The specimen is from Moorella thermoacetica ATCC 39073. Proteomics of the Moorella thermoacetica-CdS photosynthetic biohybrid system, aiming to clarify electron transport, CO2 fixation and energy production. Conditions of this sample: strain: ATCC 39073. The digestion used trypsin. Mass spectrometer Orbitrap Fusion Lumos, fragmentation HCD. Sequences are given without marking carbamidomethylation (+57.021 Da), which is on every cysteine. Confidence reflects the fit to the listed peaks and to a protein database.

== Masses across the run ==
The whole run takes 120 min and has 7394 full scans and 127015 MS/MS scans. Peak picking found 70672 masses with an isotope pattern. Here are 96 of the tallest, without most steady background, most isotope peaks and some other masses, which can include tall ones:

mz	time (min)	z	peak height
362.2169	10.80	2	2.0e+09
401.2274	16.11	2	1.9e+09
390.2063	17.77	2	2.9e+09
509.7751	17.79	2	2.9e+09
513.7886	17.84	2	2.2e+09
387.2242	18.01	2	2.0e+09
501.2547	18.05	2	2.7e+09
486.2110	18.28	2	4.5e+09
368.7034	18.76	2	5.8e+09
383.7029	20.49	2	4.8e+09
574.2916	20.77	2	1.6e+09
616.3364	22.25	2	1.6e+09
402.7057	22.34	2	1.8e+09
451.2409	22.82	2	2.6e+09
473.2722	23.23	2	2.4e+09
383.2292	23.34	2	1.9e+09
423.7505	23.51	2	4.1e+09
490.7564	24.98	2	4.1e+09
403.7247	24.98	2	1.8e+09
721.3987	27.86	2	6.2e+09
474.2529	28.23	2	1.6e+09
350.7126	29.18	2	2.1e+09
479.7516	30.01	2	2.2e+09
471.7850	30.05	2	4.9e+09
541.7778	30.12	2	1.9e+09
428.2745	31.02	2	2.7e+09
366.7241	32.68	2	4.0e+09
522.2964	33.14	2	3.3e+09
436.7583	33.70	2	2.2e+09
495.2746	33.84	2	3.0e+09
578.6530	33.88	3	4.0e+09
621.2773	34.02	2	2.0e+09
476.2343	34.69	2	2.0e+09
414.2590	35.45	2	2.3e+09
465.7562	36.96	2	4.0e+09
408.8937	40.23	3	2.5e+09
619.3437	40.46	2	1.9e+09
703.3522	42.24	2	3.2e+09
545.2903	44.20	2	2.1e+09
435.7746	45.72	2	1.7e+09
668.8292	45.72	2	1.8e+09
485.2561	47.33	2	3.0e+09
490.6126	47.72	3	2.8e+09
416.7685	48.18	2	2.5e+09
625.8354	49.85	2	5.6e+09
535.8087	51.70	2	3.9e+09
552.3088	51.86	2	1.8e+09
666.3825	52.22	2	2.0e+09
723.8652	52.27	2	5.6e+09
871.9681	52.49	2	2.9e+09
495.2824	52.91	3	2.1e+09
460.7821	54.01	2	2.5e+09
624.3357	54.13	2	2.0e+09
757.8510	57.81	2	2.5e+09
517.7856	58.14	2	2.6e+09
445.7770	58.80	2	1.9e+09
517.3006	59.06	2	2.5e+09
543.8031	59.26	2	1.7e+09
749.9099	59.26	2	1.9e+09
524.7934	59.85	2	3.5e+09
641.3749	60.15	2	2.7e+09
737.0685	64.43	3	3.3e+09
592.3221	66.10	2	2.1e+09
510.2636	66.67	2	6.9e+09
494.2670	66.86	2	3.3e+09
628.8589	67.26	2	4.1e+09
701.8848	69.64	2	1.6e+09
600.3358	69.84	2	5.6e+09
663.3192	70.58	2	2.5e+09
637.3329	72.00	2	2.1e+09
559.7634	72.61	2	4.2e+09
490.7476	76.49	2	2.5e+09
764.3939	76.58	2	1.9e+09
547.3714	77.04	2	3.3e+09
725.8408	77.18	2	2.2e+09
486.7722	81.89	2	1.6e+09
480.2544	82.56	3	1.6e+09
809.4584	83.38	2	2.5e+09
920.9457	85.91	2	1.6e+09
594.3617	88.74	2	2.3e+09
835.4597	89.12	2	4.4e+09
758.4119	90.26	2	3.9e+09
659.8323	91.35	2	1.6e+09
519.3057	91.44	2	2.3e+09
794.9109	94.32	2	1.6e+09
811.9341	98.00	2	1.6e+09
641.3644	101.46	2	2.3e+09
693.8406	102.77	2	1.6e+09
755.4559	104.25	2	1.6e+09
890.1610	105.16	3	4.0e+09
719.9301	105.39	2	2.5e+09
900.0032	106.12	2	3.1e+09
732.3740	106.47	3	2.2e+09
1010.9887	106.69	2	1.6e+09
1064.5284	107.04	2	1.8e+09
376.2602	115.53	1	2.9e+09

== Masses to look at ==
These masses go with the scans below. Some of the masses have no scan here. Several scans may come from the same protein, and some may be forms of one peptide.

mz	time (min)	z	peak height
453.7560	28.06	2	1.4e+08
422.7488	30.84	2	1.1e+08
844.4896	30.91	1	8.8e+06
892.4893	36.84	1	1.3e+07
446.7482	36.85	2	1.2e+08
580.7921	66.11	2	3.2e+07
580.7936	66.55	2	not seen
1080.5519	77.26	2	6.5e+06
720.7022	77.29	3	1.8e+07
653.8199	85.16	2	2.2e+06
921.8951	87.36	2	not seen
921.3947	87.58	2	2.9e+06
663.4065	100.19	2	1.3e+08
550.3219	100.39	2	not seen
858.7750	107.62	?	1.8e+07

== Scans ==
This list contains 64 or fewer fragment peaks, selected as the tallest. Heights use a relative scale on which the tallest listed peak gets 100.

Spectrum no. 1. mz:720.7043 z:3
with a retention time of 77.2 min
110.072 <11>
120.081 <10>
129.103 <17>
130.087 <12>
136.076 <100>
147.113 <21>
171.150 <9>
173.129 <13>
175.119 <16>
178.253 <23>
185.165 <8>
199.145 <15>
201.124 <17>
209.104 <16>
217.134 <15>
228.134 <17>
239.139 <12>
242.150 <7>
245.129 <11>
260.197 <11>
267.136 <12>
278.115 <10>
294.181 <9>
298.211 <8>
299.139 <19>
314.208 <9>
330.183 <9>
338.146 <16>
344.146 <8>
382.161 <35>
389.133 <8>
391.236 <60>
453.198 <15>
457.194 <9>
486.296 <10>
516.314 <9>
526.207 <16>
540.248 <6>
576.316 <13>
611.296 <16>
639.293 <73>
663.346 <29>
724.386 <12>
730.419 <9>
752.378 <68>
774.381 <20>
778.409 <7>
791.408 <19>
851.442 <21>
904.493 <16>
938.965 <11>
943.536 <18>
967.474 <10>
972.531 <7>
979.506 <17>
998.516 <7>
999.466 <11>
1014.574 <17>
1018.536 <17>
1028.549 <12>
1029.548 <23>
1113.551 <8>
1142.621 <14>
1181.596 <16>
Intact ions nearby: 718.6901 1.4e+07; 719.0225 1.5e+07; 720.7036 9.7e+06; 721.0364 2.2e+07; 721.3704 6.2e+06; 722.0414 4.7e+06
Likeliest peptide: AHEMGLIVQYNLQSGQPFK
Estimated confidence: 99%
Also possible: none found
From: 4Fe-4S ferredoxin, iron-sulfur binding protein (Moth_0809, Q2RKB2)
Explained peaks:
imm(H) 110.072
imm(F) 120.081
y1-H2O 129.103
y1-NH3 130.087
imm(Y) 136.076
y1 147.113
b2 209.104
internal PF-CO 217.134
internal VQ 228.134
internal LQ 242.150
internal PF 245.129
internal YN 278.115
y2 294.181
b3 338.146
y3 391.236
b5 526.207
y5 576.316
a6 611.296
b6 639.293
y6 663.346
a7 724.386
b7 752.378
y7-NH3 774.381
y7 791.408
b8 851.442
y8 904.493
b9 979.506
y9 1018.536
y10 1181.596

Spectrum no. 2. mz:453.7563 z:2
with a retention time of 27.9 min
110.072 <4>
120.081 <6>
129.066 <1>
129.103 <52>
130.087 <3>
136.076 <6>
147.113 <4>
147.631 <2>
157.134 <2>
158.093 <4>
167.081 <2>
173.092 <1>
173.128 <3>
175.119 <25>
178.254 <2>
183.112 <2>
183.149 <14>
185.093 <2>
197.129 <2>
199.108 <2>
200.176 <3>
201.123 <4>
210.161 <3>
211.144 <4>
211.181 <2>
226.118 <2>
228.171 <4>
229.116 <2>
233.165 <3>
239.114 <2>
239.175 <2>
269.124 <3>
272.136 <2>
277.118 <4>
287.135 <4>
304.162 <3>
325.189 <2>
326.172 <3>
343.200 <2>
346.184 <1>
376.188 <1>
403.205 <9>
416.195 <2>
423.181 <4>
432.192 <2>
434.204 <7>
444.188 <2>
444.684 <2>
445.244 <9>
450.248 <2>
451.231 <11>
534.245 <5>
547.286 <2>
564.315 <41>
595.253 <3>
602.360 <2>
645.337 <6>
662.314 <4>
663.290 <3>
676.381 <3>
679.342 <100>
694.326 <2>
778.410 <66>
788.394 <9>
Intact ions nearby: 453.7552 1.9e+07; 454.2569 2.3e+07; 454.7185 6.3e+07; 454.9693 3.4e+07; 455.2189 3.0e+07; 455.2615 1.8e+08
Likeliest peptide: KVDIFER
Estimated confidence: 99%
Also possible: none found
From: 4Fe-4S ferredoxin, iron-sulfur binding protein (Moth_0809, Q2RKB2)
Explained peaks:
imm(F) 120.081
y1-NH3 158.093
y1 175.119
a2 200.176
b2-H2O 210.161
b2-NH3 211.144
b2 228.171
internal FE 277.118
y2-NH3 287.135
y2 304.162
b3-H2O 325.189
b3-NH3 326.172
b3 343.200
internal DIF 376.188
y3-NH3 434.204
parent-NH3^2 445.244
y3 451.231
y4-NH3 547.286
y4 564.315
y5-NH3 662.314
y5 679.342
y6 778.410
Likely interfering peptide: KGDMYVEMGGNR, charge 3, m/z 452.87; its peaks: y3 346.184, y4 403.205, b4 432.192, y5 534.245, b5 595.253, y6 663.290, b6 694.326

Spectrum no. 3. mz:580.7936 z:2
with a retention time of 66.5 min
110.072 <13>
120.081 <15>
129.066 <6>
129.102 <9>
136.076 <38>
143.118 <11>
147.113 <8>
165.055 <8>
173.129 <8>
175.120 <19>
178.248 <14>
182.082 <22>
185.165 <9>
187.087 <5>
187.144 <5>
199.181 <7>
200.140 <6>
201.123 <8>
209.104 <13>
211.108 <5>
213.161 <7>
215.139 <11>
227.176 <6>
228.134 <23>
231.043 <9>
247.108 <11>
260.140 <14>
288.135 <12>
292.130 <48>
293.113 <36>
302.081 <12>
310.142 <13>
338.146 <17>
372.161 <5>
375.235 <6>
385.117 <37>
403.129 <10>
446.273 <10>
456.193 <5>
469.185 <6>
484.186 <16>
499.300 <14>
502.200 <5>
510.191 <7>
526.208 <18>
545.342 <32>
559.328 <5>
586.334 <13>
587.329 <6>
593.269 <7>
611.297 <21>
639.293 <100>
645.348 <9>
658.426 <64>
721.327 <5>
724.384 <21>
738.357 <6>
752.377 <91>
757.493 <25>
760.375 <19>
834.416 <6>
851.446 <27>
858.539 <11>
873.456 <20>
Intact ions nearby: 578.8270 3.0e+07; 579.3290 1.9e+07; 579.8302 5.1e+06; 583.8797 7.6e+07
Compared with scan 1, the neutral mass is about 999.52 Da lighter. The peaks in common include that scan's b2, b3, b5, b6, b7 and b8. Moved by the same mass: that scan's y10 to 182.082 (y1 here).
Likeliest peptide: AHEMGLIVQY
Estimated confidence: 99%
Also possible: none found
From: 4Fe-4S ferredoxin, iron-sulfur binding protein (Moth_0809, Q2RKB2)
Explained peaks:
imm(H) 110.072
imm(Y) 136.076
y1 182.082
b2 209.104
y2-H2O 292.130
y2-NH3 293.113
y2 310.142
b3 338.146
b4 469.185
b5 526.208
a6 611.297
b6 639.293
a7 724.384
b7 752.377
b8 851.446

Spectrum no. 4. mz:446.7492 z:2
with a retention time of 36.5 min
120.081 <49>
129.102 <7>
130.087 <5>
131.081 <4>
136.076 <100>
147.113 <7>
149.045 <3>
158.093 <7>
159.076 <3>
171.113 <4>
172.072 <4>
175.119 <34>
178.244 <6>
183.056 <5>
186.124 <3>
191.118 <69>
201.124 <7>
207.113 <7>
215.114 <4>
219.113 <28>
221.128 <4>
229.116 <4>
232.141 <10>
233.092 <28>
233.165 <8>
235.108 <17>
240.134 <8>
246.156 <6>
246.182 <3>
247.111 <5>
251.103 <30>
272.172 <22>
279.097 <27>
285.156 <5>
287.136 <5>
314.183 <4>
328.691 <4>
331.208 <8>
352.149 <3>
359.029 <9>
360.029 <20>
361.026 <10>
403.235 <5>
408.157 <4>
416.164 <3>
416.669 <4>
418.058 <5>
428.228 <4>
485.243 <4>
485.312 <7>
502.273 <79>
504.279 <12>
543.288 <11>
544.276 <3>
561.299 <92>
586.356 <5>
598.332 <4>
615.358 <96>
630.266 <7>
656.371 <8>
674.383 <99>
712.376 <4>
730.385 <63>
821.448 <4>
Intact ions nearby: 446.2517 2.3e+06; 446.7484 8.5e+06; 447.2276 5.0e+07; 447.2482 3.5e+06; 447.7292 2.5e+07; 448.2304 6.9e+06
Likeliest peptide: AFLGTVER
Estimated confidence: 99%
Also possible: none found
From: 4Fe-4S ferredoxin, iron-sulfur binding protein (Moth_0809, Q2RKB2)
Explained peaks:
imm(F) 120.081
y1-NH3 158.093
y1 175.119
a2 191.118
b2 219.113
y2-NH3 287.136
b3-H2O 314.183
y6-H2O^2 328.691
y4 504.279
y5-H2O 543.288
y5-NH3 544.276
y5 561.299
y6-H2O 656.371
y6 674.383
y7 821.448
Likely interfering peptide: YDLGNVGR, charge 2, m/z 447.23; its peaks: y2 232.141, b2 279.097, y3 331.208, y5 502.273, y6 615.358, y7 730.385

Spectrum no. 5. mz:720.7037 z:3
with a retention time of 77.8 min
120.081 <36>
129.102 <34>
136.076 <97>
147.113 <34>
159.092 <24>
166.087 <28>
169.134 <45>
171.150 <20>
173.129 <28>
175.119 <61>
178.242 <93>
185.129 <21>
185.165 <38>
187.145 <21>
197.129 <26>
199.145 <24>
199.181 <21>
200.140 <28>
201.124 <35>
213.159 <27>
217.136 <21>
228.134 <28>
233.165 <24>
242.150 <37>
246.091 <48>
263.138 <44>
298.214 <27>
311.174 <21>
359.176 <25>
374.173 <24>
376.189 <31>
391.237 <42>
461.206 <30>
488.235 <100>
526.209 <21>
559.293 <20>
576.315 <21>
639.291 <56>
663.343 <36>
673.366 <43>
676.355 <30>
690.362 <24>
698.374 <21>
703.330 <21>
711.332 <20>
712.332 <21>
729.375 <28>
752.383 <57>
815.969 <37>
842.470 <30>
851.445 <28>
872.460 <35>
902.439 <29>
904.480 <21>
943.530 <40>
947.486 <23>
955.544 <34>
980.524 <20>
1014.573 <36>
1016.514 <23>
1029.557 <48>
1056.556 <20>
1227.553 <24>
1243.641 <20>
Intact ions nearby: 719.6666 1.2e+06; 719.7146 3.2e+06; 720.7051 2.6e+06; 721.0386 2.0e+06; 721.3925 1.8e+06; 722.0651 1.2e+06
The same precursor as scan 1. Recurring here: that scan's b6, b7, b8, y1, y3, y5, y6 and y8.
Likeliest peptide: AHEMGLIVQYNLQSGQPFK
Estimated confidence: 99%
Also possible: none found
From: 4Fe-4S ferredoxin, iron-sulfur binding protein (Moth_0809, Q2RKB2)
Explained peaks:
imm(F) 120.081
y1-H2O 129.102
imm(Y) 136.076
y1 147.113
y3 391.237
b5 526.209
y5-NH3 559.293
y5 576.315
b6 639.291
y6 663.343
b12-H2O^2 676.355
b7 752.383
b8 851.445
y8 904.480
Likely interfering peptide: MNLQLIAAVPDEK, charge 2, m/z 721.39; its peaks: b2 246.091, b3 359.176, y4 488.235, y7 729.375, y9 955.544

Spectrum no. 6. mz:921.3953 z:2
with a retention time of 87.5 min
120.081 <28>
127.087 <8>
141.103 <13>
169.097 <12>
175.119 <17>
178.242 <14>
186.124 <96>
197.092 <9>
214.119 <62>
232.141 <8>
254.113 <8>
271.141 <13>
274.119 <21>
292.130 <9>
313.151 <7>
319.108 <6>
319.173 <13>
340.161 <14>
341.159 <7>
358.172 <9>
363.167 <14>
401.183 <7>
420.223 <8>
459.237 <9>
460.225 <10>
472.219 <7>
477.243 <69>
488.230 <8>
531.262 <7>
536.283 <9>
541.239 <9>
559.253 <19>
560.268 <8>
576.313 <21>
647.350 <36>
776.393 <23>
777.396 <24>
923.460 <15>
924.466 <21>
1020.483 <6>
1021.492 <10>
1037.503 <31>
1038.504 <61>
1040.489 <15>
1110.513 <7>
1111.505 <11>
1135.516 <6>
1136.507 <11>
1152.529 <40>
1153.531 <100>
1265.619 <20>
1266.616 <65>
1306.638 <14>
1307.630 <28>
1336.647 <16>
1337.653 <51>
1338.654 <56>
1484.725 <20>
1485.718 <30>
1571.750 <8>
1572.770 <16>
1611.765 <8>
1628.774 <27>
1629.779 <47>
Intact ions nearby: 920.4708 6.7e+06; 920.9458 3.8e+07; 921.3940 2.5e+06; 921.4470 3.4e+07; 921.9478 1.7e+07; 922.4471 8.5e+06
Likeliest peptide: CSAGCPVAAWMDYTPR
Estimated confidence: 45%
Also possible: none found
From: 4Fe-4S ferredoxin, iron-sulfur binding protein (Moth_0809, Q2RKB2), if the peptide is right
Explained peaks:
y1 175.119
b3 319.108
y4 536.283
y9 1110.513
y11 1306.638
Likely interfering peptide: NVGSFAIDNFEAVGTSGR, charge 2, m/z 920.94; its peaks: b2 214.119, y2 232.141, b3 271.141, y3 319.173, b4 358.172, y4 420.223, y5 477.243, y6 576.313, y7 647.350, y8 776.393, y9 923.460, y10 1037.503, y11 1152.529, y12 1265.619, y13 1336.647

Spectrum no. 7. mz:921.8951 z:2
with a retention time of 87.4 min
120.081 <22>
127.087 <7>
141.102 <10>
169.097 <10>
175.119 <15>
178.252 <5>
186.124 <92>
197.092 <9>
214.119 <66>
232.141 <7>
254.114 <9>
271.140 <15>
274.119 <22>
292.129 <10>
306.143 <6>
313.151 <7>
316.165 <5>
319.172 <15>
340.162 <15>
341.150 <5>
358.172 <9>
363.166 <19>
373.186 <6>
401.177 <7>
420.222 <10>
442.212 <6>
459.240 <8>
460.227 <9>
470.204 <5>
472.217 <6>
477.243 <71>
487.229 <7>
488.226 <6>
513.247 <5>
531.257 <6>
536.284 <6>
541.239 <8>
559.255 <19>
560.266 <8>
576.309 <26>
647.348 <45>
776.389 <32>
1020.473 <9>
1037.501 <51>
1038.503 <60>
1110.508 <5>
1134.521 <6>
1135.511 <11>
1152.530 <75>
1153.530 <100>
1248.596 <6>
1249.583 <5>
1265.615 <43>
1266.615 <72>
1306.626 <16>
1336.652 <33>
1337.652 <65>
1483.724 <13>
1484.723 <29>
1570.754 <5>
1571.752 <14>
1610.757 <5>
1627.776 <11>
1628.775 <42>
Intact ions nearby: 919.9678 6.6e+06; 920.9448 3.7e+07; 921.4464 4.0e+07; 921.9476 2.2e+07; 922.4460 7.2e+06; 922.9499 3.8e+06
Likeliest peptide: CSAGCPVAAWMDYTPR picked at isotope +1
Estimated confidence: 45%
Also possible: none found
From: 4Fe-4S ferredoxin, iron-sulfur binding protein (Moth_0809, Q2RKB2), if the peptide is right
Explained peaks:
y1 175.119
y4 536.284
y9 1110.508
y11 1306.626

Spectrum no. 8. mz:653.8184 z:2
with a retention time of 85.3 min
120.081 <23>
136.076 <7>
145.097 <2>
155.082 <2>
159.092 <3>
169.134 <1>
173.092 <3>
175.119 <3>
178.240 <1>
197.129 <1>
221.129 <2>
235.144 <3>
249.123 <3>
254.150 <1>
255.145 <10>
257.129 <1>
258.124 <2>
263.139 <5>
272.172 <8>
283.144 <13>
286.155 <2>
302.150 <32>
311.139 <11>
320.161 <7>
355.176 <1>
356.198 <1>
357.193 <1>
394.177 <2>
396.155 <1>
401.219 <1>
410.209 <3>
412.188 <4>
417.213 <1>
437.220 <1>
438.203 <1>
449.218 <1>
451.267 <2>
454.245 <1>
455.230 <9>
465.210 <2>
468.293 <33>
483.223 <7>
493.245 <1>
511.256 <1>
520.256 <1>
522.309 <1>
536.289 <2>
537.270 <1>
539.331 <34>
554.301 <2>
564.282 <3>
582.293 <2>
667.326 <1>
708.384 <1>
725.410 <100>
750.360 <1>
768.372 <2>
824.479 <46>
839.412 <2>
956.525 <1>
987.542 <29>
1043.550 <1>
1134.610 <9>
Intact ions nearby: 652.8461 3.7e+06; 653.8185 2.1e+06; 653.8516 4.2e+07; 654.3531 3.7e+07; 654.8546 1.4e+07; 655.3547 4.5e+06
Likeliest peptide: PVAAWMDYTPR
Estimated confidence: 30%
Also possible: none found
From: 4Fe-4S ferredoxin, iron-sulfur binding protein (Moth_0809, Q2RKB2), if the peptide is right
Explained peaks:
imm(Y) 136.076
imm(W) 159.092
a2 169.134
y1 175.119
b2 197.129
y2-NH3 255.145
y2 272.172
y3-NH3 356.198
y4 536.289

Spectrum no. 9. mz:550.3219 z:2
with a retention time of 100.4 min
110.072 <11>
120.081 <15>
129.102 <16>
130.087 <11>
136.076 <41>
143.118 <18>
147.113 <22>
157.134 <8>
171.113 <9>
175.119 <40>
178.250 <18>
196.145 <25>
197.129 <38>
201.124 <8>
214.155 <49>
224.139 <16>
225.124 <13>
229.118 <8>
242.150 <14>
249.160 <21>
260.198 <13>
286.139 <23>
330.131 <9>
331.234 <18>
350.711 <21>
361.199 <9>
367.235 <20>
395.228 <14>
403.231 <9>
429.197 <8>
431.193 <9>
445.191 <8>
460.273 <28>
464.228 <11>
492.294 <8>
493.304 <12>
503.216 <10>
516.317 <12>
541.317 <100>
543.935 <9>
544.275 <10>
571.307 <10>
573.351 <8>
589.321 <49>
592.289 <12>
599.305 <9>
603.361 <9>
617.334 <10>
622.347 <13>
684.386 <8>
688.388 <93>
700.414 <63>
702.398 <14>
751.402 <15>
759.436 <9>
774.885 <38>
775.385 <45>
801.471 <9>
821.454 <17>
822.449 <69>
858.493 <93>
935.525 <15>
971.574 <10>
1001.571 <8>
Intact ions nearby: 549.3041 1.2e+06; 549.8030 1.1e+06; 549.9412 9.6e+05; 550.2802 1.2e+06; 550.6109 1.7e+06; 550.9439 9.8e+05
Likeliest peptide: QLGLVEEALK
Estimated confidence: 99%
Also possible: none found
From: 4Fe-4S ferredoxin, iron-sulfur binding protein (Moth_0809, Q2RKB2)
Explained peaks:
y1-H2O 129.102
y1-NH3 130.087
internal LG-CO 143.118
y1 147.113
internal LG 171.113
internal VE-CO 201.124
a2 214.155
b2-H2O 224.139
b2-NH3 225.124
internal VE 229.118
b2 242.150
y2 260.198
internal EEA 330.131
y3 331.234
b4-NH3 395.228
internal VEEA 429.197
y4 460.273
parent-H2O^2 541.317
y5-H2O 571.307
y5 589.321
y6 688.388
b7-H2O 751.402
y7 801.471
y8 858.493
b9-H2O 935.525
y9 971.574

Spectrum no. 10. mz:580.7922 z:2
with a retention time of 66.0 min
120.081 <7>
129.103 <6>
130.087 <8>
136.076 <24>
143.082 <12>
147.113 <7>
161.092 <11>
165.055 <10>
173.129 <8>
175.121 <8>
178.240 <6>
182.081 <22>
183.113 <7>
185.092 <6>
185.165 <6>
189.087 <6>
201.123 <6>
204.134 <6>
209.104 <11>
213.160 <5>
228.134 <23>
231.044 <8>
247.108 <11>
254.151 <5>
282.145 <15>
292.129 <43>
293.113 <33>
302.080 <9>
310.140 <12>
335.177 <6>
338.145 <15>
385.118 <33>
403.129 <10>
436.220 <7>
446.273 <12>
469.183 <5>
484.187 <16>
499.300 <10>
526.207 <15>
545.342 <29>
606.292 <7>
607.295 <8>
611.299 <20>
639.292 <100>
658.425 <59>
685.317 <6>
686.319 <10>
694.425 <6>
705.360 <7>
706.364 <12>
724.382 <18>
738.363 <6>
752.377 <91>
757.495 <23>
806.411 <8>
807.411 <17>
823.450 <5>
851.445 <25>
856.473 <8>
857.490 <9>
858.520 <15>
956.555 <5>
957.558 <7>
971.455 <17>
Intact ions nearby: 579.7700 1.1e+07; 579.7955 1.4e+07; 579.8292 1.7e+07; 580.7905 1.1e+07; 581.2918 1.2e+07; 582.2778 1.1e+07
Same precursor as scan 3. Recurring here: that scan's b3, b4, b5, b6, b7, b8, y1 and y2.
Likeliest peptide: AHEMGLIVQY
Estimated confidence: 99%
Also possible: none found
From: 4Fe-4S ferredoxin, iron-sulfur binding protein (Moth_0809, Q2RKB2)
Explained peaks:
imm(Y) 136.076
y1 182.081
b2 209.104
y2-H2O 292.129
y2-NH3 293.113
y2 310.140
b3 338.145
b4 469.183
b5 526.207
a6 611.299
b6 639.292
a7 724.382
b7 752.377
y7-NH3 806.411
a8 823.450
b8 851.445

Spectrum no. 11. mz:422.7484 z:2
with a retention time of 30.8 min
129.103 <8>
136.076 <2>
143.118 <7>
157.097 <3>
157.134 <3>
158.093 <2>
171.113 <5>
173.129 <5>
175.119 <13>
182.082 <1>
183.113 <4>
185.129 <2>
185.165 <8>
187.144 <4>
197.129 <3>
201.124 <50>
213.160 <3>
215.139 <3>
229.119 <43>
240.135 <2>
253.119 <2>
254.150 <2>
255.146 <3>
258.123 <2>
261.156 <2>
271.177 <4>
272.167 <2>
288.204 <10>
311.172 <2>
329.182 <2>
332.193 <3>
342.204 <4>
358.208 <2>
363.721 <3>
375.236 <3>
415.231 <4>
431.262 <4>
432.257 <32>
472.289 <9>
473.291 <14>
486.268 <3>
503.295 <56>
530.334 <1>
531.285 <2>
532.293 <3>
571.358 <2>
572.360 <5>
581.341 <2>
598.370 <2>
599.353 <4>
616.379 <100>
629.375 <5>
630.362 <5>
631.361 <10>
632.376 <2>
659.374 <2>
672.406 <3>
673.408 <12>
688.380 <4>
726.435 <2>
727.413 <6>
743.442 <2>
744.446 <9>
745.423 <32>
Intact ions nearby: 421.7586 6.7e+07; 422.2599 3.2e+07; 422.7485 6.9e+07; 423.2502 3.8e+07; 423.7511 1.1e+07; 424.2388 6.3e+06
Likeliest peptide: VELAGSLR
Estimated confidence: 98%
Also possible: none found
From: 4Fe-4S ferredoxin, iron-sulfur binding protein (Moth_0809, Q2RKB2)
Explained peaks:
internal LA-CO 157.134
y1-NH3 158.093
y1 175.119
internal LA 185.129
a2 201.124
b2 229.119
y2-NH3 271.177
y2 288.204
internal LAGS 329.182
b3 342.204
y3-NH3 358.208
y3 375.236
y4-NH3 415.231
y4 432.257
y5-NH3 486.268
y5 503.295
y6-H2O 598.370
y6-NH3 599.353
y6 616.379
y7-H2O 727.413
y7 745.423
Likely interfering peptide: GVAWVAGGK, charge 2, m/z 422.74; its peaks: b2 157.097, y3 261.156, y4 332.193, y5 431.262, y7 688.380

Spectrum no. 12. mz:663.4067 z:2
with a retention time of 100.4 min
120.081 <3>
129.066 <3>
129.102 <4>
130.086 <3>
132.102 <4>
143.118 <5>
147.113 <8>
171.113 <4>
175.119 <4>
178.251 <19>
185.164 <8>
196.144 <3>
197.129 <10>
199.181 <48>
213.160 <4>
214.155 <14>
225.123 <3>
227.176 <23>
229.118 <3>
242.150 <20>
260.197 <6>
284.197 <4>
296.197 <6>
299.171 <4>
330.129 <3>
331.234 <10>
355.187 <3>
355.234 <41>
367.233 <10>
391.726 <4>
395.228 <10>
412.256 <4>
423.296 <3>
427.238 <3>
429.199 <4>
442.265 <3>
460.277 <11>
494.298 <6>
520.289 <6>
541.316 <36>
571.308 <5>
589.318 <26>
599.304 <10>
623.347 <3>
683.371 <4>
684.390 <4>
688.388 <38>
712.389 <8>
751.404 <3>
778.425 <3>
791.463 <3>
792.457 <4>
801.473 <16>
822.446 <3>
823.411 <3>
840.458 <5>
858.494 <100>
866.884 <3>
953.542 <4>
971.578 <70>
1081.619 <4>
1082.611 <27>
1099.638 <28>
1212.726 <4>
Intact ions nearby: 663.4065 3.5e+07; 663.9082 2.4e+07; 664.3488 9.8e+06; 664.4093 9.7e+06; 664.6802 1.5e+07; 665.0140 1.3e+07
Compared with scan 9, this peptide measures about 226.17 Da heavier. Recurring here: that scan's y2, y3, y4, y5, y6, y7, y8 and y9.
Likeliest peptide: LLQLGLVEEALK
Estimated confidence: 99%
Also possible: none found
From: 4Fe-4S ferredoxin, iron-sulfur binding protein (Moth_0809, Q2RKB2)
Explained peaks:
y1-H2O 129.102
y1-NH3 130.086
internal LG-CO 143.118
y1 147.113
internal LG 171.113
internal LV-CO 185.164
a2 199.181
internal LV 213.160
internal LQ-CO 214.155
b2 227.176
internal VE 229.118
internal LQ 242.150
y2 260.197
internal LGL 284.197
internal QLG 299.171
internal EEA 330.129
y3 331.234
b3 355.234
internal LQLG 412.256
internal VEEA 429.199
y4-H2O 442.265
y4 460.277
y10-H2O^2 541.316
y5-H2O 571.308
y5 589.318
y6 688.388
y7 801.473
y8 858.494
y9 971.578
y10-H2O 1081.619
y10-NH3 1082.611
y10 1099.638
y11 1212.726

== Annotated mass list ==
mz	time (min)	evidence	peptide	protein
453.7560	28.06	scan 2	KVDIFER	4Fe-4S ferredoxin, iron-sulfur binding protein (Q2RKB2)
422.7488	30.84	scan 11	VELAGSLR	4Fe-4S ferredoxin, iron-sulfur binding protein (Q2RKB2)
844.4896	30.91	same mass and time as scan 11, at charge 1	VELAGSLR	4Fe-4S ferredoxin, iron-sulfur binding protein (Q2RKB2)
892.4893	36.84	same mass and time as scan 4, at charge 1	AFLGTVER	4Fe-4S ferredoxin, iron-sulfur binding protein (Q2RKB2)
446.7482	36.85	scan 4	AFLGTVER	4Fe-4S ferredoxin, iron-sulfur binding protein (Q2RKB2)
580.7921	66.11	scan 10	AHEMGLIVQY	4Fe-4S ferredoxin, iron-sulfur binding protein (Q2RKB2)
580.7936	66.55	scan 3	AHEMGLIVQY	4Fe-4S ferredoxin, iron-sulfur binding protein (Q2RKB2)
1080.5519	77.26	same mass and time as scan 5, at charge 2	AHEMGLIVQYNLQSGQPFK	4Fe-4S ferredoxin, iron-sulfur binding protein (Q2RKB2)
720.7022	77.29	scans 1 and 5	AHEMGLIVQYNLQSGQPFK	4Fe-4S ferredoxin, iron-sulfur binding protein (Q2RKB2)
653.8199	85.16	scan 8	PVAAWMDYTPR (only a guess)	4Fe-4S ferredoxin, iron-sulfur binding protein (Q2RKB2), if the peptide is right
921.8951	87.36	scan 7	CSAGCPVAAWMDYTPR picked at isotope +1 (only a guess)	4Fe-4S ferredoxin, iron-sulfur binding protein (Q2RKB2), if the peptide is right
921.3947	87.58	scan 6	CSAGCPVAAWMDYTPR (only a guess)	4Fe-4S ferredoxin, iron-sulfur binding protein (Q2RKB2), if the peptide is right
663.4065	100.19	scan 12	LLQLGLVEEALK	4Fe-4S ferredoxin, iron-sulfur binding protein (Q2RKB2)
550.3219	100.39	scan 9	QLGLVEEALK	4Fe-4S ferredoxin, iron-sulfur binding protein (Q2RKB2)
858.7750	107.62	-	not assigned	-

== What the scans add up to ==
- Scans 1, 2, 3, 4, 5, 9, 10, 11 and 12: 7 peptides of 4Fe-4S ferredoxin, iron-sulfur binding protein (Moth_0809, Q2RKB2). These scans cover residues 4-11, 57-68, 112-126 and 130-148 of its 190 residues. Scans 6, 7 and 8 may belong here too.